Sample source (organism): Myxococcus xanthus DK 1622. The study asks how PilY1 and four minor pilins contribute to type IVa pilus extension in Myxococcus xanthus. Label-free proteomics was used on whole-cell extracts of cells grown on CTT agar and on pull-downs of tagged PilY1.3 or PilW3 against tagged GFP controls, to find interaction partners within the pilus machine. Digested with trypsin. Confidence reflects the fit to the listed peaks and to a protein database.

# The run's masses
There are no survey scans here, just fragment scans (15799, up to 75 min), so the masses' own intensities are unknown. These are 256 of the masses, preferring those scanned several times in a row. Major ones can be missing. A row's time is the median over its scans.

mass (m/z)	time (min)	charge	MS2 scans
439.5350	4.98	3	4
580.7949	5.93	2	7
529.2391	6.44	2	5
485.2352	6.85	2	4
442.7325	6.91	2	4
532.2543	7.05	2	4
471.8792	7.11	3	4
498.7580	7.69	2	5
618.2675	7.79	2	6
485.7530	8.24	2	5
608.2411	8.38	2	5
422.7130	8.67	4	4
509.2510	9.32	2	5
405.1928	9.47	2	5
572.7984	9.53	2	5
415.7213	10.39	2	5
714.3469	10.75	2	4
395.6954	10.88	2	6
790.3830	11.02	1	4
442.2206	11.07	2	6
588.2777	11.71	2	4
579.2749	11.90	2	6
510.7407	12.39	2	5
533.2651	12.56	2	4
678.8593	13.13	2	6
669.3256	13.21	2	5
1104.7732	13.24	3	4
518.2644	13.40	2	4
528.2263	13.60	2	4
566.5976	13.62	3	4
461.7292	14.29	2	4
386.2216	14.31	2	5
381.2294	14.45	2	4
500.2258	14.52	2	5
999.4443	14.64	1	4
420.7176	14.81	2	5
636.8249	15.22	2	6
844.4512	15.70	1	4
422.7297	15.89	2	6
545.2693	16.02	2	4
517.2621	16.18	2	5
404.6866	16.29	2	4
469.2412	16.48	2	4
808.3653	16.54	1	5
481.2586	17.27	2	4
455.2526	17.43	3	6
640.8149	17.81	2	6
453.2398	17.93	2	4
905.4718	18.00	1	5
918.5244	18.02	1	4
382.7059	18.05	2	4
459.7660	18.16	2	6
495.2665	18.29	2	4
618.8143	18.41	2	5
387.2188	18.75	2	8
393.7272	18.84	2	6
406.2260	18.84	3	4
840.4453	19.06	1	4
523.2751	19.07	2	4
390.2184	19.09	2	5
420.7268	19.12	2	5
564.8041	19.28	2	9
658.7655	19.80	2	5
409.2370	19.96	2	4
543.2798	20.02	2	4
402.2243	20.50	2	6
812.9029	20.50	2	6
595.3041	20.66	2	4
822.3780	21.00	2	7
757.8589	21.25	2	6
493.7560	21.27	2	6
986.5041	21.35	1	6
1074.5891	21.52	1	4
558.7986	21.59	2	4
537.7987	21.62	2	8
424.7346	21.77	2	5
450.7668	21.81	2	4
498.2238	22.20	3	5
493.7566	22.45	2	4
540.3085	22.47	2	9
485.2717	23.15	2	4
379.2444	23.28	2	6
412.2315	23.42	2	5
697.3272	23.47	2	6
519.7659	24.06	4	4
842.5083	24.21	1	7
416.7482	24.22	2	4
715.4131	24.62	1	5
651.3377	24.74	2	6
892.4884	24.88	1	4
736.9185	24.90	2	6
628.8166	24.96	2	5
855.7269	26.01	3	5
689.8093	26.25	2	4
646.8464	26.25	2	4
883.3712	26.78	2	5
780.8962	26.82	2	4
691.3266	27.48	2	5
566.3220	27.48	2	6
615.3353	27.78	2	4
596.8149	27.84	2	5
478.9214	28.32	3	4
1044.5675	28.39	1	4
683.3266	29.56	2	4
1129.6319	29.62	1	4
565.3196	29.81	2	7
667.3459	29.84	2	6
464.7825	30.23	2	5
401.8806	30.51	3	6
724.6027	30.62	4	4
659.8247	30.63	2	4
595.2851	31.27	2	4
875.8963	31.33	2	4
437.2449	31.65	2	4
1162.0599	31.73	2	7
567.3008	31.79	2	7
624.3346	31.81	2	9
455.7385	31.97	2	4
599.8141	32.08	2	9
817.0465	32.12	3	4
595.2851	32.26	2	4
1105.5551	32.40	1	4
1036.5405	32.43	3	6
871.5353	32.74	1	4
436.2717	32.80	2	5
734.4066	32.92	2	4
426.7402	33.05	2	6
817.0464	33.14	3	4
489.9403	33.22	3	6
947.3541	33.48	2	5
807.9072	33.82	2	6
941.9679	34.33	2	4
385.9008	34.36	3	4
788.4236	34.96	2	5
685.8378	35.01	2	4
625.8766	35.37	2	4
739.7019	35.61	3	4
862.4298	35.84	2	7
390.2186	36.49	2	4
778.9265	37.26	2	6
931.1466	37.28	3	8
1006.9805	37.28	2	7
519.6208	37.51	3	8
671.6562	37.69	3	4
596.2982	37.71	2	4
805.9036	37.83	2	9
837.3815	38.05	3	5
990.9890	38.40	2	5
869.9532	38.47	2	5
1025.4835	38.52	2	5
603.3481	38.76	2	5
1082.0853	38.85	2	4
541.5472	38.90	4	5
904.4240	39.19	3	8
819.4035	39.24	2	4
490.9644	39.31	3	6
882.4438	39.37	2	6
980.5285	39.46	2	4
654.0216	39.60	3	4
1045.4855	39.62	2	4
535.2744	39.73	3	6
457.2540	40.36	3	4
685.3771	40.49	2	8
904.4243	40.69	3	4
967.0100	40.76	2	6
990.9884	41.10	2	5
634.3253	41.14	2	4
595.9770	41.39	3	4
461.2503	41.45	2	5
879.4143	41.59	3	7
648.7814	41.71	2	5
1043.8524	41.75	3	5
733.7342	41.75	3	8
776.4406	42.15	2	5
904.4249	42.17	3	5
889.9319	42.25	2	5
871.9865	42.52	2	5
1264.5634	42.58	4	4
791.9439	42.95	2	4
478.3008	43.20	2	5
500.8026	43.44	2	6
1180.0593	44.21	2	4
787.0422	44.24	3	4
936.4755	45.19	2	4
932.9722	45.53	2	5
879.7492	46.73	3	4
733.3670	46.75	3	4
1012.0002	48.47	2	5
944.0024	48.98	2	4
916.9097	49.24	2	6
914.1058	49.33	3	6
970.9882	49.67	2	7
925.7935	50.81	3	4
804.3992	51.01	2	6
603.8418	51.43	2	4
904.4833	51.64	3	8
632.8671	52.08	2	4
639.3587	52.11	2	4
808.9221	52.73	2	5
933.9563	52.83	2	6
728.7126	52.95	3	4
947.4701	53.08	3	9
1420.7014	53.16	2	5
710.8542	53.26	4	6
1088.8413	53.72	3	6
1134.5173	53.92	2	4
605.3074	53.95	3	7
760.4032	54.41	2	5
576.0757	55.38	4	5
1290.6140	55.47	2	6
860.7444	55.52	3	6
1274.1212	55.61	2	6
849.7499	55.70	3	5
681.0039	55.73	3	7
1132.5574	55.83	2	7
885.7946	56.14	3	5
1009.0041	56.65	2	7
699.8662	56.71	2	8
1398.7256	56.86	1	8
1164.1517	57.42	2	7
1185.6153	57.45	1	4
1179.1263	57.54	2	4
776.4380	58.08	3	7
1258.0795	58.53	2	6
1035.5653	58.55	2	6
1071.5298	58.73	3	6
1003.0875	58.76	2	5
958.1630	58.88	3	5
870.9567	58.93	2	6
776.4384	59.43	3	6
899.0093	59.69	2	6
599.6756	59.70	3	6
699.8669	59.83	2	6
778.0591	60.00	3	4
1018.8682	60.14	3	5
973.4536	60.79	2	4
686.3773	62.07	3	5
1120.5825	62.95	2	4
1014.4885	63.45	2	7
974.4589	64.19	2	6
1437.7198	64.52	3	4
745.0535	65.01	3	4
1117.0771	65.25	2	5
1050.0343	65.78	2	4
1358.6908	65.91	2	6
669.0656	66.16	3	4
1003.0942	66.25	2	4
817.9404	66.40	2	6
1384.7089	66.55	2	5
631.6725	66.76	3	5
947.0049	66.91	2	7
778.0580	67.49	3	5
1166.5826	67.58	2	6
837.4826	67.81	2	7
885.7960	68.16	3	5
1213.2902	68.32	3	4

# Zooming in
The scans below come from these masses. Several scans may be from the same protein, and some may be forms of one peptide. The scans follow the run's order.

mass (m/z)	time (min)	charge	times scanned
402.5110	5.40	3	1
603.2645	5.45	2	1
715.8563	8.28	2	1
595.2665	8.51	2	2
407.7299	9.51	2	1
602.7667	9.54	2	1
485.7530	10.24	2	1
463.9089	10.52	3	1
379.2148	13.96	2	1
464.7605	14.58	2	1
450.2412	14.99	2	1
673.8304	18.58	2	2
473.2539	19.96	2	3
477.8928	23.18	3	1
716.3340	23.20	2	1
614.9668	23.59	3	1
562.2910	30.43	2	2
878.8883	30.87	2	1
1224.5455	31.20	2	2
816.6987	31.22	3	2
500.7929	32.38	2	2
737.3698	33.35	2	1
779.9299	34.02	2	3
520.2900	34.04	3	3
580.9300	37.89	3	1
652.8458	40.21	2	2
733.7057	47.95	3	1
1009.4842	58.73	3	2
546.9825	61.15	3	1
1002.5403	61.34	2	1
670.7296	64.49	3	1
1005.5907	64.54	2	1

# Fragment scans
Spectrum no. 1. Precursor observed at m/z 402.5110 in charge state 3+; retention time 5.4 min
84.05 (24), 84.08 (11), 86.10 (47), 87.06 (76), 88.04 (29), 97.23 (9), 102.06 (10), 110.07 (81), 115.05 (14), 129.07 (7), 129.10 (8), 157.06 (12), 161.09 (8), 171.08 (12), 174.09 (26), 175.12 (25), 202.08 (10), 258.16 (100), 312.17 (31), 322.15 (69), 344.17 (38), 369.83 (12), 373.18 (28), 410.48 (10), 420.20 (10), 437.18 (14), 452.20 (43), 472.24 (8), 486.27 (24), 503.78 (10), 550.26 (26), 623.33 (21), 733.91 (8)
Candidate peptides:
1) NSTSEHIDM(ox)R, 0.99
Peak identities:
- 84.05: imm E-H2O
- 86.10: imm L/I
- 87.06: a1+
- 88.04: imm D
- 102.06: imm E
- 110.07: imm H
- 174.09: a2+
- 175.12: y1+
- 202.08: b2+
- 258.16: y2-CH4SO+
- 312.17: y5-CH4SO++
- 322.15: y2+
- 344.17: y5++
- 373.18: y3-CH4SO+
- 420.20: y7-CH4SO++
- 437.18: y3+
- 452.20: y7++
- 486.27: y4-CH4SO+
- 550.26: y4+
- 623.33: y5-CH4SO+

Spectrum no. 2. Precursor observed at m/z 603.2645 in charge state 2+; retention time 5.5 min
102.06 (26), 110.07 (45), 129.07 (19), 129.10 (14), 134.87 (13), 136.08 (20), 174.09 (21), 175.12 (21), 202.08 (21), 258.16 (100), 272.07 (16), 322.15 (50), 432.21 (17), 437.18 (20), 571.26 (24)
Same neutral mass as scan 1, at another charge and at about the same time. Shared peaks include that scan's b2+, y1+, y2+ and y3+.
Candidate peptides:
1) NSTSEHIDM(ox)R, 0.90
Peak identities:
- 102.06: imm E
- 110.07: imm H
- 174.09: a2+
- 175.12: y1+
- 202.08: b2+
- 258.16: y2-CH4SO+
- 322.15: y2+
- 437.18: y3+

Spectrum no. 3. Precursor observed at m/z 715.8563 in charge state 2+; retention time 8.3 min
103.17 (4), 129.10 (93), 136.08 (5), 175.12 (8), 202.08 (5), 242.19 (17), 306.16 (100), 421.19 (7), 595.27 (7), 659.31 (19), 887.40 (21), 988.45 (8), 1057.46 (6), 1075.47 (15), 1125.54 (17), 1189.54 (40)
Candidate peptides:
1) LKNSTSEHIDMR, 0.99
Peak identities:
- 175.12: y1+
- 202.08: NS internal
- 242.19: b2+
- 306.16: y2+
- 421.19: y3+
- 595.27: y10++
- 659.31: y11++
- 887.40: y7+
- 988.45: y8+
- 1057.46: y9-H2O+
- 1075.47: y9+
- 1125.54: b10+
- 1189.54: y10+

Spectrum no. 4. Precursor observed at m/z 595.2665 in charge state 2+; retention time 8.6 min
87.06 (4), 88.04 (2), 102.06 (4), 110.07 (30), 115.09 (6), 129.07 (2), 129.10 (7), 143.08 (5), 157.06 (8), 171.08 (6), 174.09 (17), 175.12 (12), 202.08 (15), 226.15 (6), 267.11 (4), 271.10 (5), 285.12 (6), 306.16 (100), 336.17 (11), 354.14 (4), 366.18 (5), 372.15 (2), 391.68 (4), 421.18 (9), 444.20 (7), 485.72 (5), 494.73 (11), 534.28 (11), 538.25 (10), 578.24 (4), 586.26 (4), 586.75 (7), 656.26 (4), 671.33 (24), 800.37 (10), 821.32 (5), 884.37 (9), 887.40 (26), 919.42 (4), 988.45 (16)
Compared with scan 1, this peptide measures about 15.99 Da lighter. Shared peaks include that scan's b2+ and y1+. Shifted by that mass, divided by the ion's charge: scan 1's y2+ to 306.16, y3+ to 421.18, y4+ to 534.28, y5++ to 336.17, y7++ to 444.20.
Candidate peptides:
1) NSTSEHIDMR, 0.99
Peak identities:
- 87.06: a1+
- 88.04: imm D
- 102.06: imm E
- 110.07: imm H
- 174.09: a2+
- 175.12: y1+
- 202.08: b2+
- 267.11: EH internal
- 285.12: b3-H2O+
- 306.16: y2+
- 336.17: y5++
- 354.14: SEH internal
- 366.18: HID internal
- 372.15: b4-H2O+
- 391.68: y6-H2O++
- 421.18: y3+
- 444.20: y7++
- 485.72: y8-H2O++
- 494.73: y8++
- 534.28: y4+
- 538.25: y9++
- 586.26: precursor-H2O++
- 586.75: precursor-NH3++
- 656.26: b6+
- 671.33: y5+
- 800.37: y6+
- 884.37: b8+
- 887.40: y7+
- 988.45: y8+

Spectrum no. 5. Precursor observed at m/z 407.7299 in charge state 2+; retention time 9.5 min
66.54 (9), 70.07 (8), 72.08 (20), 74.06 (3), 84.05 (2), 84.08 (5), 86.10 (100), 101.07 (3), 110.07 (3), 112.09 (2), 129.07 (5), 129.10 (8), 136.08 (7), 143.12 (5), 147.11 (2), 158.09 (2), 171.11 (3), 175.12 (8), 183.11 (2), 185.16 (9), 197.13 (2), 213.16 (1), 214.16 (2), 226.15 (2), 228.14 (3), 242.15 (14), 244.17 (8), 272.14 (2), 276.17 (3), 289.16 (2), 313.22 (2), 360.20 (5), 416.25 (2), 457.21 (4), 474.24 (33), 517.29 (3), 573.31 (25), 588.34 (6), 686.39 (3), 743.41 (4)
Candidate peptides:
1) AGLVNANR, 0.99
Peak identities:
- 72.08: imm V
- 86.10: imm L/I
- 101.07: a2+
- 112.09: imm R-NH3
- 129.07: b2+
- 143.12: GL-CO internal
- 158.09: y1-NH3+
- 171.11: GL internal
- 175.12: y1+
- 185.16: LV-CO internal
- 213.16: LV internal
- 214.16: a3+
- 242.15: b3+
- 272.14: y2-NH3+
- 289.16: y2+
- 360.20: y3+
- 457.21: y4-NH3+
- 474.24: y4+
- 573.31: y5+
- 686.39: y6+
- 743.41: y7+

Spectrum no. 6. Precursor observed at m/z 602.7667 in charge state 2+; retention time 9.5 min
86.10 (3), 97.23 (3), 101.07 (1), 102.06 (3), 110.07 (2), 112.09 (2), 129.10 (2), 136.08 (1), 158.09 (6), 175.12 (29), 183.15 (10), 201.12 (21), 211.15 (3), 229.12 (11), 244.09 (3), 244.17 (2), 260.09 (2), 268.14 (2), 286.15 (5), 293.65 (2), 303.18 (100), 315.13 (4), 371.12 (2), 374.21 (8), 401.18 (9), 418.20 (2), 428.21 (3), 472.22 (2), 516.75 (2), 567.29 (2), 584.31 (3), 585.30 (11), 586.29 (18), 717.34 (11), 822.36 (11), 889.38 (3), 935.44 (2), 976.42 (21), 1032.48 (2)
Candidate peptides:
1) VESGDMPDAQR, 0.99
Peak identities:
- 101.07: imm Q
- 102.06: imm E
- 112.09: imm R-NH3
- 158.09: y1-NH3+
- 175.12: y1+
- 201.12: a2+
- 229.12: b2+
- 260.09: SGD internal
- 286.15: y2-NH3+
- 293.65: y5++
- 303.18: y2+
- 315.13: DAQ internal
- 374.21: y3+
- 472.22: y4-NH3+
- 586.29: y5+
- 717.34: y6+
- 889.38: y8+
- 976.42: y9+

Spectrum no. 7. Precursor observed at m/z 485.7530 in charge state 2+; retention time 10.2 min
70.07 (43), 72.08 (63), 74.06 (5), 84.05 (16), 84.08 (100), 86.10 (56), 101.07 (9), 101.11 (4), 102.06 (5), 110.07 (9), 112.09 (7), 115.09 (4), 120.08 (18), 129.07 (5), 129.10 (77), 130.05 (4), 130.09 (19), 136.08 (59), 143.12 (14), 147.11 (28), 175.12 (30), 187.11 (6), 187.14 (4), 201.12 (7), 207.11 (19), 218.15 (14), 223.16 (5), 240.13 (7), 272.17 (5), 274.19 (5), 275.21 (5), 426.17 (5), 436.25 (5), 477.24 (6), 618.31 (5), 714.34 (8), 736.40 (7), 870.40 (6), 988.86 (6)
Candidate peptides:
1) KQYDFAAK, 0.99
Peak identities:
- 84.05: imm Q-NH3
- 84.08: imm K-NH3
- 101.07: imm Q
- 101.11: a1+
- 120.08: imm F
- 129.10: y1-H2O+
- 130.09: y1-NH3+
- 136.08: imm Y
- 147.11: y1+
- 201.12: y2-NH3+
- 218.15: y2+
- 240.13: b2-NH3+
- 426.17: YDF internal
- 436.25: y4+
- 477.24: precursor-NH3++
- 714.34: y6+

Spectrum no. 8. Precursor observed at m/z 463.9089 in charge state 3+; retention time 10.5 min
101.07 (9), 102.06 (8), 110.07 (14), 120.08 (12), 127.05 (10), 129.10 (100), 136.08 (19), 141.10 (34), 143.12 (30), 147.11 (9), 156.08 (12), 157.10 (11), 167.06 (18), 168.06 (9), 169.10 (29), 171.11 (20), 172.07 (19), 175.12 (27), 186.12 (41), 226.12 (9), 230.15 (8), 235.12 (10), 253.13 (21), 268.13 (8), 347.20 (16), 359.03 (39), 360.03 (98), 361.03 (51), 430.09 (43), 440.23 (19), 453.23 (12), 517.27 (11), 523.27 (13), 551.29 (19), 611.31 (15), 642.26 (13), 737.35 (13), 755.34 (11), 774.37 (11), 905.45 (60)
Candidate peptides:
1) APSTKPAGEGFATR, 0.99
Peak identities:
- 102.06: imm E
- 120.08: imm F
- 141.10: a2+
- 169.10: b2+
- 175.12: y1+
- 226.12: PAG internal
- 347.20: y3+
- 440.23: y13+++
- 453.23: y9++
- 517.27: y10++
- 551.29: y5+
- 611.31: y12++
- 737.35: y7+
- 905.45: y9+

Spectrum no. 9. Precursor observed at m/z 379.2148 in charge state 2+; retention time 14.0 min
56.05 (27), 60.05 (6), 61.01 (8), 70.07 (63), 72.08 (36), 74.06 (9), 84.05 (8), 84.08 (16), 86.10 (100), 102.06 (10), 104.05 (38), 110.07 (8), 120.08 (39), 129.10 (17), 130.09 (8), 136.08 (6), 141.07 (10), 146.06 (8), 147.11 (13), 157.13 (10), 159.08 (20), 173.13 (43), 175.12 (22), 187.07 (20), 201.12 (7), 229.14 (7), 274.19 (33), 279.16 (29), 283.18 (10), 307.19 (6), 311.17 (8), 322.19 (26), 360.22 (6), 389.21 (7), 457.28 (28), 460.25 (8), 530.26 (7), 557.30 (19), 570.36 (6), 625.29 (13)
Candidate peptides:
1) SLPADVR, 0.98
Peak identities:
- 60.05: a1+
- 70.07: imm P
- 72.08: imm V
- 86.10: imm L/I
- 159.08: AD-CO internal
- 173.13: a2+
- 175.12: y1+
- 187.07: AD internal
- 201.12: b2+
- 274.19: y2+
- 279.16: y5++
- 389.21: y3+
- 460.25: y4+
- 557.30: y5+

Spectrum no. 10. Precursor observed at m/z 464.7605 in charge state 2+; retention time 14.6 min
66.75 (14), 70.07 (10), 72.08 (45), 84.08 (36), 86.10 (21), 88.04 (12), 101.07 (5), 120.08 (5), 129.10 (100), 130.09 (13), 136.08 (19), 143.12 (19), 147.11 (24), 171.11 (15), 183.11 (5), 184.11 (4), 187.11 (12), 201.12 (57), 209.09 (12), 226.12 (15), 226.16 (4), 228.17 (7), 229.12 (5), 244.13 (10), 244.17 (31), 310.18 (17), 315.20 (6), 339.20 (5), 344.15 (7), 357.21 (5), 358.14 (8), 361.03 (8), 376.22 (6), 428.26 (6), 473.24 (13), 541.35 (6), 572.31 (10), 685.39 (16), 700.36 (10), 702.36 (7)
Candidate peptides:
1) DKLVYYK, 0.99
Peak identities:
- 72.08: imm V
- 84.08: imm K-NH3
- 86.10: imm L/I
- 88.04: a1+
- 129.10: y1-H2O+
- 130.09: y1-NH3+
- 136.08: imm Y
- 147.11: y1+
- 226.12: b2-H2O+
- 244.13: b2+
- 310.18: y2+
- 339.20: b3-H2O+
- 357.21: b3+
- 376.22: LVY internal
- 473.24: y3+
- 572.31: y4+
- 685.39: y5+

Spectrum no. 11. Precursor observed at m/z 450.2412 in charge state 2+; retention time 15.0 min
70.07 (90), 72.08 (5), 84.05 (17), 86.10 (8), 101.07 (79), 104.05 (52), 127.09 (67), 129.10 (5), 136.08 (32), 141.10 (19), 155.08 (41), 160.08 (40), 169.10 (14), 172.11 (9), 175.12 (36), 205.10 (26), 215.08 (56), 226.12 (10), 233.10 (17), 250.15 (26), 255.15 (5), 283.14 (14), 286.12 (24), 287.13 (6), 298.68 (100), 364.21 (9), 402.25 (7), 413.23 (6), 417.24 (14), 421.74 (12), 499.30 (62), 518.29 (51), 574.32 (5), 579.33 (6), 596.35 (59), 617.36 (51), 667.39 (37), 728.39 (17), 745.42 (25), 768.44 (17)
Candidate peptides:
1) MTAPPGVAR, 0.99
Peak identities:
- 70.07: imm P
- 72.08: imm V
- 104.05: imm M
- 141.10: AP-CO internal
- 169.10: AP internal
- 175.12: y1+
- 205.10: a2+
- 215.08: b2-H2O+
- 233.10: b2+
- 250.15: y5++
- 286.12: b3-H2O+
- 298.68: y6++
- 402.25: y4+
- 499.30: y5+
- 579.33: y6-NH3+
- 596.35: y6+
- 667.39: y7+
- 768.44: y8+
Likely interfering peptide: GPQVTIER, 2+, precursor 450.25. Ions: b2+ 155.08, b3+ 283.14, y3+ 417.24, y4+ 518.29, y5+ 617.36, y6+ 745.42

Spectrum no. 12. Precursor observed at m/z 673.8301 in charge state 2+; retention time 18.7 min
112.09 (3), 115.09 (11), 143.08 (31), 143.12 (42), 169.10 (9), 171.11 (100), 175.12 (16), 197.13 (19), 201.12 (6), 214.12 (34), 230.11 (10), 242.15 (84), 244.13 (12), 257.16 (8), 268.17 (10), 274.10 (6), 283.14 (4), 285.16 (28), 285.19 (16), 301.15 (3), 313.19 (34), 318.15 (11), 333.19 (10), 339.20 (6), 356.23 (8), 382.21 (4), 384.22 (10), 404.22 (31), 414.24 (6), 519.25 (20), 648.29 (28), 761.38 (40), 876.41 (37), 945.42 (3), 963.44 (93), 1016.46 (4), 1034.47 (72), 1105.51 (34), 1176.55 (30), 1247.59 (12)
Candidate peptides:
1) VAAAASDLEDASAR, 0.99
Peak identities:
- 112.09: imm R-NH3
- 115.09: AA-CO internal
- 143.08: AA internal
- 143.12: a2+
- 171.11: b2+
- 175.12: y1+
- 214.12: AAA internal
- 230.11: AAS internal
- 242.15: b3+
- 274.10: ASD internal
- 285.16: AAAA internal
- 285.19: a4+
- 301.15: AAAS internal
- 313.19: b4+
- 333.19: y3+
- 356.23: a5+
- 384.22: b5+
- 404.22: y4+
- 519.25: y5+
- 648.29: y6+
- 761.38: y7+
- 876.41: y8+
- 945.42: y9-H2O+
- 963.44: y9+
- 1016.46: y10-H2O+
- 1034.47: y10+
- 1105.51: y11+
- 1176.55: y12+
- 1247.59: y13+

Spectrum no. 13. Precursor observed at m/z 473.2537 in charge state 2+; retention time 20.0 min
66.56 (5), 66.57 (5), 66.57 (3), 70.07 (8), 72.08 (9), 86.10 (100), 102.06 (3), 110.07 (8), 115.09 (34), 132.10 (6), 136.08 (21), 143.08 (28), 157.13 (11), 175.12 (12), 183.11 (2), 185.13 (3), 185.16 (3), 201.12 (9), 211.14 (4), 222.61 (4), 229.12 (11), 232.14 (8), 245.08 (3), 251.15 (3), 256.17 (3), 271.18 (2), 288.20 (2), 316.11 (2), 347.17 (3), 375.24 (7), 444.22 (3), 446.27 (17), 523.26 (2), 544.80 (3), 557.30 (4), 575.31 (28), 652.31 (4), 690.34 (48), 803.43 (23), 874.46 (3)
Candidate peptides:
1) ALDAELSAR, 0.65
2) ALADELSAR, 0.15
Peak identities, taking the likeliest candidate:
- 86.10: imm L/I
- 102.06: imm E
- 157.13: a2+
- 175.12: y1+
- 185.13: b2+
- 316.11: DAE internal
- 446.27: y4+
- 557.30: y5-H2O+
- 575.31: y5+
- 874.46: y8+

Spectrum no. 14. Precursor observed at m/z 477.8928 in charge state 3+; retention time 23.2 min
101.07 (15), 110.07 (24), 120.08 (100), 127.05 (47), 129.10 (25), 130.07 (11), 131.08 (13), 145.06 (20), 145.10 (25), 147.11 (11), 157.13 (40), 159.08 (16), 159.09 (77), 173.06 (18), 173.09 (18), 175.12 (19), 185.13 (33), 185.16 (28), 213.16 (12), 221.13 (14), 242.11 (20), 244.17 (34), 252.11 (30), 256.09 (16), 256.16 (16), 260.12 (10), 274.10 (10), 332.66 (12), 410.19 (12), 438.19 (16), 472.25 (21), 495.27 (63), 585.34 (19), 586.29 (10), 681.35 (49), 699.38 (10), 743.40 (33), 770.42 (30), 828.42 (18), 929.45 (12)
Candidate peptides:
1) GDTASATFWGGHPK, 0.99
Peak identities:
- 110.07: imm H
- 120.08: imm F
- 129.10: y1-H2O+
- 131.08: AS-CO internal
- 145.06: a2+
- 145.10: TA-CO internal
- 147.11: y1+
- 159.08: AS internal
- 159.09: imm W
- 173.06: b2+
- 173.09: TA internal
- 242.11: TAS-H2O internal
- 244.17: y2+
- 252.11: GGH internal
- 256.09: b3-H2O+
- 260.12: TAS internal
- 274.10: b3+
- 332.66: y6-NH3++
- 438.19: WGGH internal
- 495.27: y5+
- 681.35: y6+
- 828.42: y7+
- 929.45: y8+

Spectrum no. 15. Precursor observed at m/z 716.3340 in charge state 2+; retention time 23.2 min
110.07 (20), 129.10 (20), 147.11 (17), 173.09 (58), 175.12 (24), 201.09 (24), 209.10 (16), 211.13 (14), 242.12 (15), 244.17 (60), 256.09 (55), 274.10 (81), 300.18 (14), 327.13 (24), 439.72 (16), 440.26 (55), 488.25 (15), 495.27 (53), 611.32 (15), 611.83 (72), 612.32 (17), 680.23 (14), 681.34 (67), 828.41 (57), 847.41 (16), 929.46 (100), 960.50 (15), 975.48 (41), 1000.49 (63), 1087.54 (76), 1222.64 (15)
The same neutral mass as scan 14, at another charge and at about the same time. Recurring here: scan 14's b3+, y1+, y2+, y5+, y6+, y7+ and y8+.
Candidate peptides:
1) GDTASATFWGGHPK, 0.99
Peak identities:
- 110.07: imm H
- 129.10: y1-H2O+
- 147.11: y1+
- 173.09: TA internal
- 244.17: y2+
- 256.09: b3-H2O+
- 274.10: b3+
- 327.13: b4-H2O+
- 495.27: y5+
- 681.34: y6+
- 828.41: y7+
- 929.46: y8+
- 1000.49: y9+
- 1087.54: y10+

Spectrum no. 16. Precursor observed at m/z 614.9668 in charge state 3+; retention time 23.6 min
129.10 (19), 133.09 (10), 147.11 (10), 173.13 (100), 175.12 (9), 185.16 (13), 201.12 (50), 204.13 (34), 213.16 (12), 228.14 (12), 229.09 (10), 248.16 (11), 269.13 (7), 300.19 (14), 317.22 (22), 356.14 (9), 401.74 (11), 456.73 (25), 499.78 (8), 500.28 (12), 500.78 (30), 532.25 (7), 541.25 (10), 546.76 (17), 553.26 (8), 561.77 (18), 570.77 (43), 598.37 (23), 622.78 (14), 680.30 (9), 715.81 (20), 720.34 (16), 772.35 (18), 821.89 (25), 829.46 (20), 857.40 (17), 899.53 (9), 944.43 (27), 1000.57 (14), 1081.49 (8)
Candidate peptides:
1) TVVLADYHSHSWANSR, 0.99
Peak identities:
- 173.13: a2+
- 175.12: y1+
- 185.16: VL-CO internal
- 201.12: b2+
- 213.16: VL internal
- 300.19: b3+
- 532.25: y9-H2O++
- 541.25: y9++
- 622.78: y10++
- 680.30: y11++
- 715.81: y12++
- 720.34: y6+
- 821.89: y14++
- 857.40: y7+
- 944.43: y8+
- 1081.49: y9+

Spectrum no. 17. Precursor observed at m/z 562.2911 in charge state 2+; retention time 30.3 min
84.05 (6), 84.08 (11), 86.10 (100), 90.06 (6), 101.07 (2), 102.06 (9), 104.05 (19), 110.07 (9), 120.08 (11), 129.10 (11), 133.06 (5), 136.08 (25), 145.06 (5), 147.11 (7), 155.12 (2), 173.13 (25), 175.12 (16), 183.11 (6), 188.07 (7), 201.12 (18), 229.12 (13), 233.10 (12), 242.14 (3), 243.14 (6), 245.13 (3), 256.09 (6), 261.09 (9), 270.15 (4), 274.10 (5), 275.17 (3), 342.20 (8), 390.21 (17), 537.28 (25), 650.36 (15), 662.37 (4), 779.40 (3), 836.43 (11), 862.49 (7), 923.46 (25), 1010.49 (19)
Candidate peptides:
1) LSSGELFGASR, 0.99
Peak identities:
- 84.05: imm E-H2O
- 86.10: imm L/I
- 102.06: imm E
- 120.08: imm F
- 145.06: SG internal
- 173.13: a2+
- 175.12: y1+
- 183.11: b2-H2O+
- 201.12: b2+
- 256.09: SGE-H2O internal
- 270.15: b3-H2O+
- 274.10: SGE internal
- 390.21: y4+
- 537.28: y5+
- 650.36: y6+
- 779.40: y7+
- 836.43: y8+
- 923.46: y9+
- 1010.49: y10+

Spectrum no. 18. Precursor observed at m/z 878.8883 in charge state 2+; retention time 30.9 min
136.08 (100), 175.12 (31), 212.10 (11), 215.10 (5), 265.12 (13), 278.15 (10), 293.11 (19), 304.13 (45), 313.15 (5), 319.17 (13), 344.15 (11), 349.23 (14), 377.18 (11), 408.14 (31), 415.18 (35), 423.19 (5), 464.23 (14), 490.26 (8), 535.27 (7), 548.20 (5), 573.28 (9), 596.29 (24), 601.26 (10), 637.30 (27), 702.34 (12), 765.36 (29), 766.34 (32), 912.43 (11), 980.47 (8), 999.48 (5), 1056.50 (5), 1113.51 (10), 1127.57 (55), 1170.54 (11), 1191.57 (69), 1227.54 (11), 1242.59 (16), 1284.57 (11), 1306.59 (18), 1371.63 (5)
Candidate peptides:
1) GTYEDPNTIEM(ox)LSDR, 0.99
Peak identities:
- 136.08: imm Y
- 175.12: y1+
- 212.10: PN internal
- 265.12: TY internal
- 293.11: YE internal
- 304.13: b3-H2O+
- 313.15: PNT internal
- 377.18: y3+
- 408.14: YED internal
- 490.26: y4+
- 548.20: b5-H2O+
- 596.29: y10++
- 637.30: y5+
- 702.34: y6-CH4SO+
- 766.34: y6+
- 980.47: y8+
- 1127.57: y10-CH4SO+
- 1191.57: y10+
- 1242.59: y11-CH4SO+
- 1306.59: y11+
- 1371.63: y12-CH4SO+

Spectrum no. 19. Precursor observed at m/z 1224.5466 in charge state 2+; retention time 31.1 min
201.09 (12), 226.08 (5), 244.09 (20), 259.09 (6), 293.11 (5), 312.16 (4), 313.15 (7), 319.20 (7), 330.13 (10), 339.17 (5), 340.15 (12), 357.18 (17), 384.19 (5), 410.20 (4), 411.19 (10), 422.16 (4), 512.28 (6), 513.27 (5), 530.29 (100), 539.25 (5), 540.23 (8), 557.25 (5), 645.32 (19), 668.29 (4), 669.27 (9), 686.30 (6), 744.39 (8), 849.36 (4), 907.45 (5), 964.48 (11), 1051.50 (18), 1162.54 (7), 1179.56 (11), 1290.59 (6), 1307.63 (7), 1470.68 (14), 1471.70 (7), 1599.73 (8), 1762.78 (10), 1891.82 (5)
Candidate peptides:
1) QDIAEEYEYQQSGYVDPNTAK, 0.99
Peak identities:
- 201.09: AE internal
- 226.08: b2-H2O+
- 244.09: b2+
- 259.09: EE internal
- 293.11: EY internal
- 312.16: VDP internal
- 313.15: PNT internal
- 319.20: y3+
- 330.13: AEE internal
- 339.17: b3-H2O+
- 340.15: b3-NH3+
- 357.18: b3+
- 384.19: PNTA internal
- 410.20: b4-H2O+
- 411.19: b4-NH3+
- 422.16: EEY internal
- 512.28: y5-H2O+
- 513.27: y5-NH3+
- 530.29: y5+
- 539.25: b5-H2O+
- 540.23: b5-NH3+
- 557.25: b5+
- 645.32: y6+
- 668.29: b6-H2O+
- 669.27: b6-NH3+
- 686.30: b6+
- 744.39: y7+
- 849.36: b7+
- 907.45: y8+
- 964.48: y9+
- 1051.50: y10+
- 1162.54: y11-NH3+
- 1179.56: y11+
- 1290.59: y12-NH3+
- 1307.63: y12+
- 1470.68: y13+
- 1599.73: y14+
- 1762.78: y15+
- 1891.82: y16+

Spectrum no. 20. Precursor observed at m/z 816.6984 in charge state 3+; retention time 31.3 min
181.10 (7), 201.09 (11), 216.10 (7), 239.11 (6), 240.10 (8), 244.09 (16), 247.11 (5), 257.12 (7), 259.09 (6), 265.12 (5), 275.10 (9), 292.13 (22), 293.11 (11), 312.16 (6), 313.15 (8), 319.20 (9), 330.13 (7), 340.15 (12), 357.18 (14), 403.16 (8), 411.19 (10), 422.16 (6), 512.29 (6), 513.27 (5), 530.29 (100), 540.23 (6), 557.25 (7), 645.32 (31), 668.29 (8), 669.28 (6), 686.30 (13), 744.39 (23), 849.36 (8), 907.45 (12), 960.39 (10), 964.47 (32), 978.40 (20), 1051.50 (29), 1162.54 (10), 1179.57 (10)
Same neutral mass as scan 19, in a different charge state and at about the same time. Shared peaks include scan 19's y3+, y5+, y6+, y7+, y8+, y9+, y10+ and y11+.
Candidate peptides:
1) QDIAEEYEYQQSGYVDPNTAK, 0.99
Peak identities:
- 201.09: AE internal
- 216.10: a2+
- 244.09: b2+
- 257.12: QQ internal
- 259.09: EE internal
- 265.12: EY-CO internal
- 275.10: EY-H2O internal
- 292.13: YQ internal
- 293.11: EY internal
- 312.16: VDP internal
- 313.15: PNT internal
- 319.20: y3+
- 330.13: AEE internal
- 340.15: b3-NH3+
- 357.18: b3+
- 411.19: b4-NH3+
- 422.16: EEY internal
- 512.29: y5-H2O+
- 513.27: y5-NH3+
- 530.29: y5+
- 540.23: b5-NH3+
- 557.25: b5+
- 645.32: y6+
- 668.29: b6-H2O+
- 669.28: b6-NH3+
- 686.30: b6+
- 744.39: y7+
- 849.36: b7+
- 907.45: y8+
- 960.39: b8-H2O+
- 964.47: y9+
- 978.40: b8+
- 1051.50: y10+
- 1162.54: y11-NH3+
- 1179.57: y11+

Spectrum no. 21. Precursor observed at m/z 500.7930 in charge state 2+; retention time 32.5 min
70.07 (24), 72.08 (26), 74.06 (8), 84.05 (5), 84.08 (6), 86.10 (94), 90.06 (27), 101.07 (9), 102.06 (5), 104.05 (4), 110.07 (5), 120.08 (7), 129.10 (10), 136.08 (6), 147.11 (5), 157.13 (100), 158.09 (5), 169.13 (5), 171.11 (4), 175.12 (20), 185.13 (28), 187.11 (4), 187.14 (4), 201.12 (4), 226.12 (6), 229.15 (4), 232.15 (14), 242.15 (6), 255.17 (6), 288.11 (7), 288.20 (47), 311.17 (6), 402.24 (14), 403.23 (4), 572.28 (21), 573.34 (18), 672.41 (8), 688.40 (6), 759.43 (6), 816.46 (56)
Candidate peptides:
1) ALQAELSLR, 0.95
Peak identities:
- 84.05: imm E-H2O
- 86.10: imm L/I
- 101.07: imm Q
- 102.06: imm E
- 157.13: a2+
- 158.09: y1-NH3+
- 175.12: y1+
- 185.13: b2+
- 201.12: LS internal
- 242.15: LQ internal
- 288.20: y2+
- 688.40: y6+
- 816.46: y7+

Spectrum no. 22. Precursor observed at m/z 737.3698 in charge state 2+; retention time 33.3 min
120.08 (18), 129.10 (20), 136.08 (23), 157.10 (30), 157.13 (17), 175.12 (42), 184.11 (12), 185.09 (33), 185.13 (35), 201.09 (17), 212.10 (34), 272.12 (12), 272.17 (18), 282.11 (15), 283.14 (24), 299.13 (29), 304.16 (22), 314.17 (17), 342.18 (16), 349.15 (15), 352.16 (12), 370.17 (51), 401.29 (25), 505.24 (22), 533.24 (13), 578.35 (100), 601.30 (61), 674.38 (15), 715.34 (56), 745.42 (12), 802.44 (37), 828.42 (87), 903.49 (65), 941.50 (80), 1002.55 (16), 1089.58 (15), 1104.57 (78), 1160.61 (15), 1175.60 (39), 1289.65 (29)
Candidate peptides:
1) SPNAYLLNPAEER, 0.99
Peak identities:
- 136.08: imm Y
- 157.10: a2+
- 175.12: y1+
- 184.11: PN-CO internal
- 185.09: b2+
- 201.09: AE internal
- 212.10: PN internal
- 282.11: b3-NH3+
- 283.14: PNA internal
- 299.13: b3+
- 304.16: y2+
- 342.18: a4+
- 349.15: NAY internal
- 352.16: b4-H2O+
- 370.17: b4+
- 505.24: a5+
- 533.24: b5+
- 601.30: y5+
- 715.34: y6+
- 828.42: y7+
- 941.50: y8+
- 1104.57: y9+
- 1175.60: y10+
- 1289.65: y11+

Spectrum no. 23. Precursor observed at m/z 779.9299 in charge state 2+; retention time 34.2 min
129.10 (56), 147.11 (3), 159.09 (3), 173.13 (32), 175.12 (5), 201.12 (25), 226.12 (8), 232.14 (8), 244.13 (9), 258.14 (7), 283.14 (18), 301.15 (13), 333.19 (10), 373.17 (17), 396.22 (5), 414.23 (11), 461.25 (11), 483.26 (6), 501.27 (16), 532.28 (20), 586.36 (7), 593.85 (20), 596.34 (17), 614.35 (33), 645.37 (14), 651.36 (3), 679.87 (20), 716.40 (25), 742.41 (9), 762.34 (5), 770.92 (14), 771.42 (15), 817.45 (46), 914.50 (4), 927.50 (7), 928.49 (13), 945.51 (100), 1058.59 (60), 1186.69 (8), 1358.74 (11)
Candidate peptides:
1) SLGDKIQTALAQTGR, 0.99
Peak identities:
- 173.13: a2+
- 175.12: y1+
- 201.12: b2+
- 232.14: y2+
- 244.13: DK internal
- 258.14: b3+
- 301.15: GDK internal
- 333.19: y3+
- 373.17: b4+
- 414.23: LGDK internal
- 461.25: y4+
- 483.26: b5-H2O+
- 501.27: b5+
- 532.28: y5+
- 586.36: a6+
- 593.85: y11++
- 596.34: b6-H2O+
- 614.35: b6+
- 645.37: y6+
- 651.36: y12++
- 679.87: y13++
- 716.40: y7+
- 742.41: b7+
- 770.92: precursor-H2O++
- 771.42: precursor-NH3++
- 817.45: y8+
- 914.50: b9+
- 927.50: y9-H2O+
- 928.49: y9-NH3+
- 945.51: y9+
- 1058.59: y10+
- 1186.69: y11+
- 1358.74: y13+

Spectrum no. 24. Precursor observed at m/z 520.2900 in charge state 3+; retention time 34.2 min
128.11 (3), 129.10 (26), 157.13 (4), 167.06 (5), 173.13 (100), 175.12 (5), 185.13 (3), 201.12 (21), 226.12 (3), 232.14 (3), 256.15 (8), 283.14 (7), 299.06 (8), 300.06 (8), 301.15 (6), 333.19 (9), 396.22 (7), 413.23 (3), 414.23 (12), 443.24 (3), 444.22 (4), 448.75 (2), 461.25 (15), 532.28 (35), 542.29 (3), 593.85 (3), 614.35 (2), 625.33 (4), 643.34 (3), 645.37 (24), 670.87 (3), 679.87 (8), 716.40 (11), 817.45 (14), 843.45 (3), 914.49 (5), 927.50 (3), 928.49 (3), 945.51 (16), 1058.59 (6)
The same neutral mass as scan 23, at another charge and at about the same time. Recurring here: scan 23's y5+, y6+, y7+, y8+, y9+, y10+, y11++ and y13++.
Candidate peptides:
1) SLGDKIQTALAQTGR, 0.99
Peak identities:
- 157.13: AL-CO internal
- 173.13: a2+
- 175.12: y1+
- 185.13: AL internal
- 201.12: b2+
- 232.14: y2+
- 301.15: GDK internal
- 333.19: y3+
- 413.23: b8-H2O++
- 414.23: LGDK internal
- 443.24: y4-H2O+
- 444.22: y4-NH3+
- 448.75: b9-H2O++
- 461.25: y4+
- 532.28: y5+
- 593.85: y11++
- 614.35: b6+
- 645.37: y6+
- 670.87: y13-H2O++
- 679.87: y13++
- 716.40: y7+
- 817.45: y8+
- 843.45: b8+
- 914.49: b9+
- 927.50: y9-H2O+
- 928.49: y9-NH3+
- 945.51: y9+
- 1058.59: y10+

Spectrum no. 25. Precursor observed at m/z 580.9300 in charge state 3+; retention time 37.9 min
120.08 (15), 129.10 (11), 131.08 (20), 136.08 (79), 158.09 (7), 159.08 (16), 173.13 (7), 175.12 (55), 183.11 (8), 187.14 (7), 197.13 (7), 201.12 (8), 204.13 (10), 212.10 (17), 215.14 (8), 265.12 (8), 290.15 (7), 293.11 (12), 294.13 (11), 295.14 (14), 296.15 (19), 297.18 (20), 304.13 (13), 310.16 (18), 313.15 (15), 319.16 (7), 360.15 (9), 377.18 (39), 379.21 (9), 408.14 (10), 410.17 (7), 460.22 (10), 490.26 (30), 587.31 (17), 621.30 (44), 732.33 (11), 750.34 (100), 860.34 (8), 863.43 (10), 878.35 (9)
Compared with scan 18, the neutral mass is about 15.99 Da lighter. The peaks in common include scan 18's y1+, y3+ and y4+. Moved by the same mass: scan 18's y5+ to 621.30, y6+ to 750.34.
Candidate peptides:
1) GTYEDPNTIEMLSDR, 0.99
Peak identities:
- 131.08: a2+
- 136.08: imm Y
- 158.09: y1-NH3+
- 159.08: b2+
- 173.13: LS-CO internal
- 175.12: y1+
- 183.11: LS-H2O internal
- 187.14: TI-CO internal
- 197.13: TI-H2O internal
- 201.12: LS internal
- 212.10: PN internal
- 215.14: TI internal
- 265.12: TY internal
- 290.15: y2+
- 293.11: YE internal
- 295.14: PNT-H2O internal
- 304.13: b3-H2O+
- 313.15: PNT internal
- 360.15: y3-NH3+
- 377.18: y3+
- 408.14: YED internal
- 490.26: y4+
- 621.30: y5+
- 732.33: y6-H2O+
- 750.34: y6+
- 860.34: b8-H2O+
- 863.43: y7+
- 878.35: b8+

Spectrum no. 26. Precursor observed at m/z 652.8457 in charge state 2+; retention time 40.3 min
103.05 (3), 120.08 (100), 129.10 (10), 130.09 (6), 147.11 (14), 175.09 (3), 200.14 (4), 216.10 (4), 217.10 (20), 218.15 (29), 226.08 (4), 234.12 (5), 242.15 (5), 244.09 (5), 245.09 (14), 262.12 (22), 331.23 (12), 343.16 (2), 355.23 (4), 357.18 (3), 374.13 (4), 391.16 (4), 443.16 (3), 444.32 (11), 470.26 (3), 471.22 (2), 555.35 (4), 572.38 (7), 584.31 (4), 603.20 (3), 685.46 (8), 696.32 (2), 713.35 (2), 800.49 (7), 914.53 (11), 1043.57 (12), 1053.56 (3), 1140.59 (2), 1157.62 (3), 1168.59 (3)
Candidate peptides:
1) FNENDLQLIAK, 0.99
Peak identities:
- 120.08: imm F
- 129.10: y1-H2O+
- 130.09: y1-NH3+
- 147.11: y1+
- 200.14: y2-H2O+
- 216.10: NE-CO internal
- 218.15: y2+
- 226.08: NE-H2O internal
- 234.12: a2+
- 242.15: LQ internal
- 244.09: NE internal
- 245.09: b2-NH3+
- 262.12: b2+
- 331.23: y3+
- 343.16: NDL internal
- 355.23: LQL internal
- 357.18: DLQ internal
- 374.13: b3-NH3+
- 391.16: b3+
- 444.32: y4+
- 470.26: DLQL internal
- 471.22: NDLQ internal
- 555.35: y5-NH3+
- 572.38: y5+
- 603.20: b5-NH3+
- 685.46: y6+
- 800.49: y7+
- 914.53: y8+
- 1043.57: y9+
- 1157.62: y10+

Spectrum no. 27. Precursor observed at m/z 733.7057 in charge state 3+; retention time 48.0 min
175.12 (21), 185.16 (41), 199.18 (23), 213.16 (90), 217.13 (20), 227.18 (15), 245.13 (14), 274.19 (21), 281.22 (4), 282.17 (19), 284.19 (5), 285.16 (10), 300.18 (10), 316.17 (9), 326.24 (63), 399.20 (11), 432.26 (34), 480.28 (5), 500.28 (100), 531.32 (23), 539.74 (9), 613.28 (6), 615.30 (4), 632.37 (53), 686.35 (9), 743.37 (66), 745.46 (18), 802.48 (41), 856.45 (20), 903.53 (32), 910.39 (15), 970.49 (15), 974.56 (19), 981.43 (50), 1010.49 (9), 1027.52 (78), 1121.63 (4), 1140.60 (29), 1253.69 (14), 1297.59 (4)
Candidate peptides:
1) GSADELHEAAPFATGLTVGSLR, 0.99
Peak identities:
- 175.12: y1+
- 316.17: APF internal
- 432.26: y4+
- 531.32: y5+
- 539.74: b11++
- 613.28: b12++
- 632.37: y6+
- 745.46: y7+
- 802.48: y8+
- 903.53: y9+
- 910.39: b9+
- 974.56: y10+
- 981.43: b10+
- 1121.63: y11+
Likely interfering peptide: VILIGNLGADPEVR, 2+, precursor 733.42. Ions: b2+ 213.16, y2+ 274.19, b3+ 326.24, y4+ 500.28, y6+ 686.35, y7+ 743.37, y8+ 856.45, y9+ 970.49, y10+ 1027.52, y11+ 1140.60, y12+ 1253.69

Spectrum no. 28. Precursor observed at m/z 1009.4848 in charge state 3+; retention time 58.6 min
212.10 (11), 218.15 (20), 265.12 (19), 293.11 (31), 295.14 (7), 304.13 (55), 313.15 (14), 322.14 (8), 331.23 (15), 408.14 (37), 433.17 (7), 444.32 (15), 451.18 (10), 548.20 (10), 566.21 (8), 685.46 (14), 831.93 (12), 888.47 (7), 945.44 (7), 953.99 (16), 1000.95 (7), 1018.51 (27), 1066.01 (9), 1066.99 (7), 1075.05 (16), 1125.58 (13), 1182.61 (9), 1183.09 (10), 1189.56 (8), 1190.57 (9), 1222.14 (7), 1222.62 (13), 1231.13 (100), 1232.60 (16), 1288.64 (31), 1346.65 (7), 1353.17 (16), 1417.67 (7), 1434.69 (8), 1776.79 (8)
Compared with scan 26, the neutral mass is about 1721.76 Da heavier. The peaks in common include scan 26's y2+, y3+, y4+ and y6+.
Candidate peptides:
1) GTYEDPNTIEMLSDRFNENDLQLIAK, 0.99
Peak identities:
- 212.10: PN internal
- 218.15: y2+
- 265.12: TY internal
- 293.11: YE internal
- 295.14: PNT-H2O internal
- 304.13: b3-H2O+
- 313.15: PNT internal
- 322.14: b3+
- 331.23: y3+
- 408.14: YED internal
- 433.17: b4-H2O+
- 444.32: y4+
- 451.18: b4+
- 548.20: b5-H2O+
- 566.21: b5+
- 685.46: y6+
- 831.93: y14++
- 888.47: y15++
- 953.99: y16++
- 1018.51: y17++
- 1075.05: y18++
- 1125.58: y19++
- 1182.61: y20++
- 1222.14: y21-H2O++
- 1222.62: y21-NH3++
- 1231.13: y21++
- 1288.64: y22++
- 1353.17: y23++
- 1434.69: y24++

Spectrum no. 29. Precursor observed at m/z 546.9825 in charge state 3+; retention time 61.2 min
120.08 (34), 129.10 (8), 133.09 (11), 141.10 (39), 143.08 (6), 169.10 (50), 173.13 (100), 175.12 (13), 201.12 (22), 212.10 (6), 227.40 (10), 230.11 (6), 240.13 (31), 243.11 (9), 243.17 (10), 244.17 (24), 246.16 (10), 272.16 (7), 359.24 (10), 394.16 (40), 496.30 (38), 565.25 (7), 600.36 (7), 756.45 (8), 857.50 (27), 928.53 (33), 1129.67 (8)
Candidate peptides:
1) SIPAAASLATFIHLAR, 0.99
Peak identities:
- 120.08: imm F
- 141.10: PA-CO internal
- 143.08: AA internal
- 169.10: PA internal
- 173.13: a2+
- 175.12: y1+
- 201.12: b2+
- 212.10: AAS-H2O internal
- 230.11: AAS internal
- 240.13: PAA internal
- 246.16: y2+
- 272.16: ASL internal
- 359.24: y3+
- 496.30: y4+
- 756.45: y6+
- 857.50: y7+
- 928.53: y8+

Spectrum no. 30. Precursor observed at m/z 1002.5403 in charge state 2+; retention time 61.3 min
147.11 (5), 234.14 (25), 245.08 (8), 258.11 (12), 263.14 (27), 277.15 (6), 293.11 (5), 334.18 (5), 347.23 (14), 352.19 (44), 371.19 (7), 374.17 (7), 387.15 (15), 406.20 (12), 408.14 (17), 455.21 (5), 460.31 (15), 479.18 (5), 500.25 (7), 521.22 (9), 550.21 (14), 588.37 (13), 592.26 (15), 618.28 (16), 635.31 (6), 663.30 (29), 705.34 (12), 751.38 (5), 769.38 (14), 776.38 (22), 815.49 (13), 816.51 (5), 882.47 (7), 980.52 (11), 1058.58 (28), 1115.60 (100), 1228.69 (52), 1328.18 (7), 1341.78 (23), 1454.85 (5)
Candidate peptides:
1) AADEYLLLGGGEGGLQLLSK, 0.99
Peak identities:
- 147.11: y1+
- 234.14: y2+
- 245.08: DE internal
- 258.11: b3+
- 277.15: YL internal
- 293.11: EY internal
- 347.23: y3+
- 387.15: b4+
- 406.20: EYL internal
- 408.14: DEY internal
- 460.31: y4+
- 479.18: ADEY internal
- 550.21: b5+
- 588.37: y5+
- 635.31: a6+
- 663.30: b6+
- 776.38: b7+
- 815.49: y8+
- 1058.58: y11+
- 1115.60: y12+
- 1228.69: y13+
- 1341.78: y14+
- 1454.85: y15+

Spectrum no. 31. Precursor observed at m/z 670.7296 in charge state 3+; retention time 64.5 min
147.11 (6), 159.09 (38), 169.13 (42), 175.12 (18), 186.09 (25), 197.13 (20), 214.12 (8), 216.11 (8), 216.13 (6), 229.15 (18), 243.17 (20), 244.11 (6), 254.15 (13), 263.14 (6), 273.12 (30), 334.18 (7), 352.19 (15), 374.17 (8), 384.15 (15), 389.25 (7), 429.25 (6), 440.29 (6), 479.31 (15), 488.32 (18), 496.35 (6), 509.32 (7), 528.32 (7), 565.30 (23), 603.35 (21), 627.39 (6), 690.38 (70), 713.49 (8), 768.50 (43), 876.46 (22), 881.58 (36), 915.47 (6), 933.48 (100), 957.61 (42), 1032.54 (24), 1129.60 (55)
Candidate peptides:
1) SKLLLGGVLPVGWSDVTLR, 0.99
Peak identities:
- 159.09: imm W
- 169.13: PV-CO internal
- 175.12: y1+
- 197.13: PV internal
- 214.12: GGV internal
- 216.11: GW-CO internal
- 216.13: b2+
- 244.11: GW internal
- 254.15: PVG internal
- 389.25: y3+
- 488.32: y4+
- 565.30: y10++
- 603.35: y5+
- 690.38: y6+
- 768.50: b8+
- 876.46: y7+
- 881.58: b9+
- 915.47: y8-H2O+
- 933.48: y8+
- 1032.54: y9+
- 1129.60: y10+

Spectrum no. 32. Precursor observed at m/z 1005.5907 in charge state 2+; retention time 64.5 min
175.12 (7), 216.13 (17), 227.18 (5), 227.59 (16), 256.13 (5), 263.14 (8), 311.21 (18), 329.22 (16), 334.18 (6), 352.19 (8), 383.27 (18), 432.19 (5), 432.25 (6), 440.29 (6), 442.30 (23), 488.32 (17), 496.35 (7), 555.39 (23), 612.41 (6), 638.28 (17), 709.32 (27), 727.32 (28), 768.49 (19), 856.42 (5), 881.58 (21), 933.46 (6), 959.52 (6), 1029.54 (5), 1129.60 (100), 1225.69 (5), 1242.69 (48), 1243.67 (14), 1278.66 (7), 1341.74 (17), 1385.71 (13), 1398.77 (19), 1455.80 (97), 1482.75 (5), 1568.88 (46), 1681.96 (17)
The same neutral mass as scan 31, in a different charge state and at about the same time. The peaks in common include that scan's b2+, b8+, b9+, y1+, y4+ and y10+.
Candidate peptides:
1) SKLLLGGVLPVGWSDVTLR, 0.99
Peak identities:
- 175.12: y1+
- 216.13: b2+
- 227.18: LL internal
- 311.21: b3-H2O+
- 329.22: b3+
- 442.30: b4+
- 488.32: y4+
- 555.39: b5+
- 612.41: b6+
- 768.49: b8+
- 881.58: b9+
- 1129.60: y10+
- 1242.69: y11+
- 1341.74: y12+
- 1398.77: y13+
- 1455.80: y14+
- 1568.88: y15+
- 1681.96: y16+

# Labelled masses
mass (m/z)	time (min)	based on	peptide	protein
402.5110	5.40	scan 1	NSTSEHIDM(ox)R	Penicillin-binding protein activator LpoB (Q1D0K1)
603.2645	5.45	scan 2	NSTSEHIDM(ox)R	Penicillin-binding protein activator LpoB (Q1D0K1)
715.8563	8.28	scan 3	LKNSTSEHIDMR	Penicillin-binding protein activator LpoB (Q1D0K1)
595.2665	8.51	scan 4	NSTSEHIDMR	Penicillin-binding protein activator LpoB (Q1D0K1)
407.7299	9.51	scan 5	AGLVNANR	MotA/TolQ/ExbB proton channel family protein (Q1D811)
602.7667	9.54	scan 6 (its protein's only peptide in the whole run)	VESGDMPDAQR	Uncharacterized protein (Q1DFB3) (rests on one peptide)
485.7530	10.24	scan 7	KQYDFAAK	Neutral ceramidase (Q1DEP2)
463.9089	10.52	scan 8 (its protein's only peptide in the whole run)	APSTKPAGEGFATR	Methyl-accepting chemotaxis protein (Q1CX21) (rests on one peptide)
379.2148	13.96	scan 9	SLPADVR	crt
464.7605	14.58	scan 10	DKLVYYK	Penicillin-binding protein activator LpoB (Q1D0K1)
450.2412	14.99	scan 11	MTAPPGVAR	Uncharacterized protein (Q1DD43)
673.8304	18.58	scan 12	VAAAASDLEDASAR	encD
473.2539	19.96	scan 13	ALDAELSAR (uncertain)	Flagellar biosynthesis protein FliO (Q1D9K7), if the peptide is right
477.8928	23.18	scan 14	GDTASATFWGGHPK	Neutral ceramidase (Q1DEP2)
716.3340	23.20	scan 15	GDTASATFWGGHPK	Neutral ceramidase (Q1DEP2)
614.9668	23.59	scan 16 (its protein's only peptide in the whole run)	TVVLADYHSHSWANSR	Lipoprotein (Q1CWV5) (rests on one peptide)
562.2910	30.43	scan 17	LSSGELFGASR	Neutral ceramidase (Q1DEP2)
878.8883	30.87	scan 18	GTYEDPNTIEM(ox)LSDR	Penicillin-binding protein activator LpoB (Q1D0K1)
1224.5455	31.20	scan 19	QDIAEEYEYQQSGYVDPNTAK	Penicillin-binding protein activator LpoB (Q1D0K1)
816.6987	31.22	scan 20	QDIAEEYEYQQSGYVDPNTAK	Penicillin-binding protein activator LpoB (Q1D0K1)
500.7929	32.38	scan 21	ALQAELSLR	Lipoprotein (Q1D0I5)
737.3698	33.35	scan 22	SPNAYLLNPAEER	Neutral ceramidase (Q1DEP2)
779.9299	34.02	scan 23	SLGDKIQTALAQTGR	Penicillin-binding protein activator LpoB (Q1D0K1)
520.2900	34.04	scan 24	SLGDKIQTALAQTGR	Penicillin-binding protein activator LpoB (Q1D0K1)
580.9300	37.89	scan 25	GTYEDPNTIEMLSDR	Penicillin-binding protein activator LpoB (Q1D0K1)
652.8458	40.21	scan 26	FNENDLQLIAK	Penicillin-binding protein activator LpoB (Q1D0K1)
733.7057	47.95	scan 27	GSADELHEAAPFATGLTVGSLR	encD
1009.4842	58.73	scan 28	GTYEDPNTIEMLSDRFNENDLQLIAK	Penicillin-binding protein activator LpoB (Q1D0K1)
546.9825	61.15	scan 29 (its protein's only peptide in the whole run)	SIPAAASLATFIHLAR	diguanylate cyclase (Q1D632) (rests on one peptide)
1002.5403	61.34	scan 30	AADEYLLLGGGEGGLQLLSK	Flagellar biosynthesis protein FliO (Q1D9K7)
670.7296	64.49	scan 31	SKLLLGGVLPVGWSDVTLR	Uncharacterized protein (Q1DD43)
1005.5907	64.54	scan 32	SKLLLGGVLPVGWSDVTLR	Uncharacterized protein (Q1DD43)

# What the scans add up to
- Scans 1, 2, 3, 4, 10, 18, 19, 20, 23, 24, 25, 26 and 28: 8 peptides of Penicillin-binding protein activator LpoB (MXAN_5684, Q1D0K1). These scans cover residues 28-53, 82-108, 118-138 and 164-170 of its 202 residues.
- Scans 7, 14, 15, 17 and 22: 4 peptides of Neutral ceramidase (MXAN_0613, Q1DEP2). These scans cover residues 193-203, 206-218, 321-328 and 579-592 of its 686 residues.
- Scans 11, 31 and 32: 2 peptides of Uncharacterized protein (MXAN_1170, Q1DD43). These scans cover residues 17-25 and 40-58 of its 141 residues.
- Scans 12 and 27: 2 peptides of Encapsulin nanocompartment cargo protein EncD (encD, Q1D9P3). These scans cover residues 24-37 and 85-106 of its 109 residues.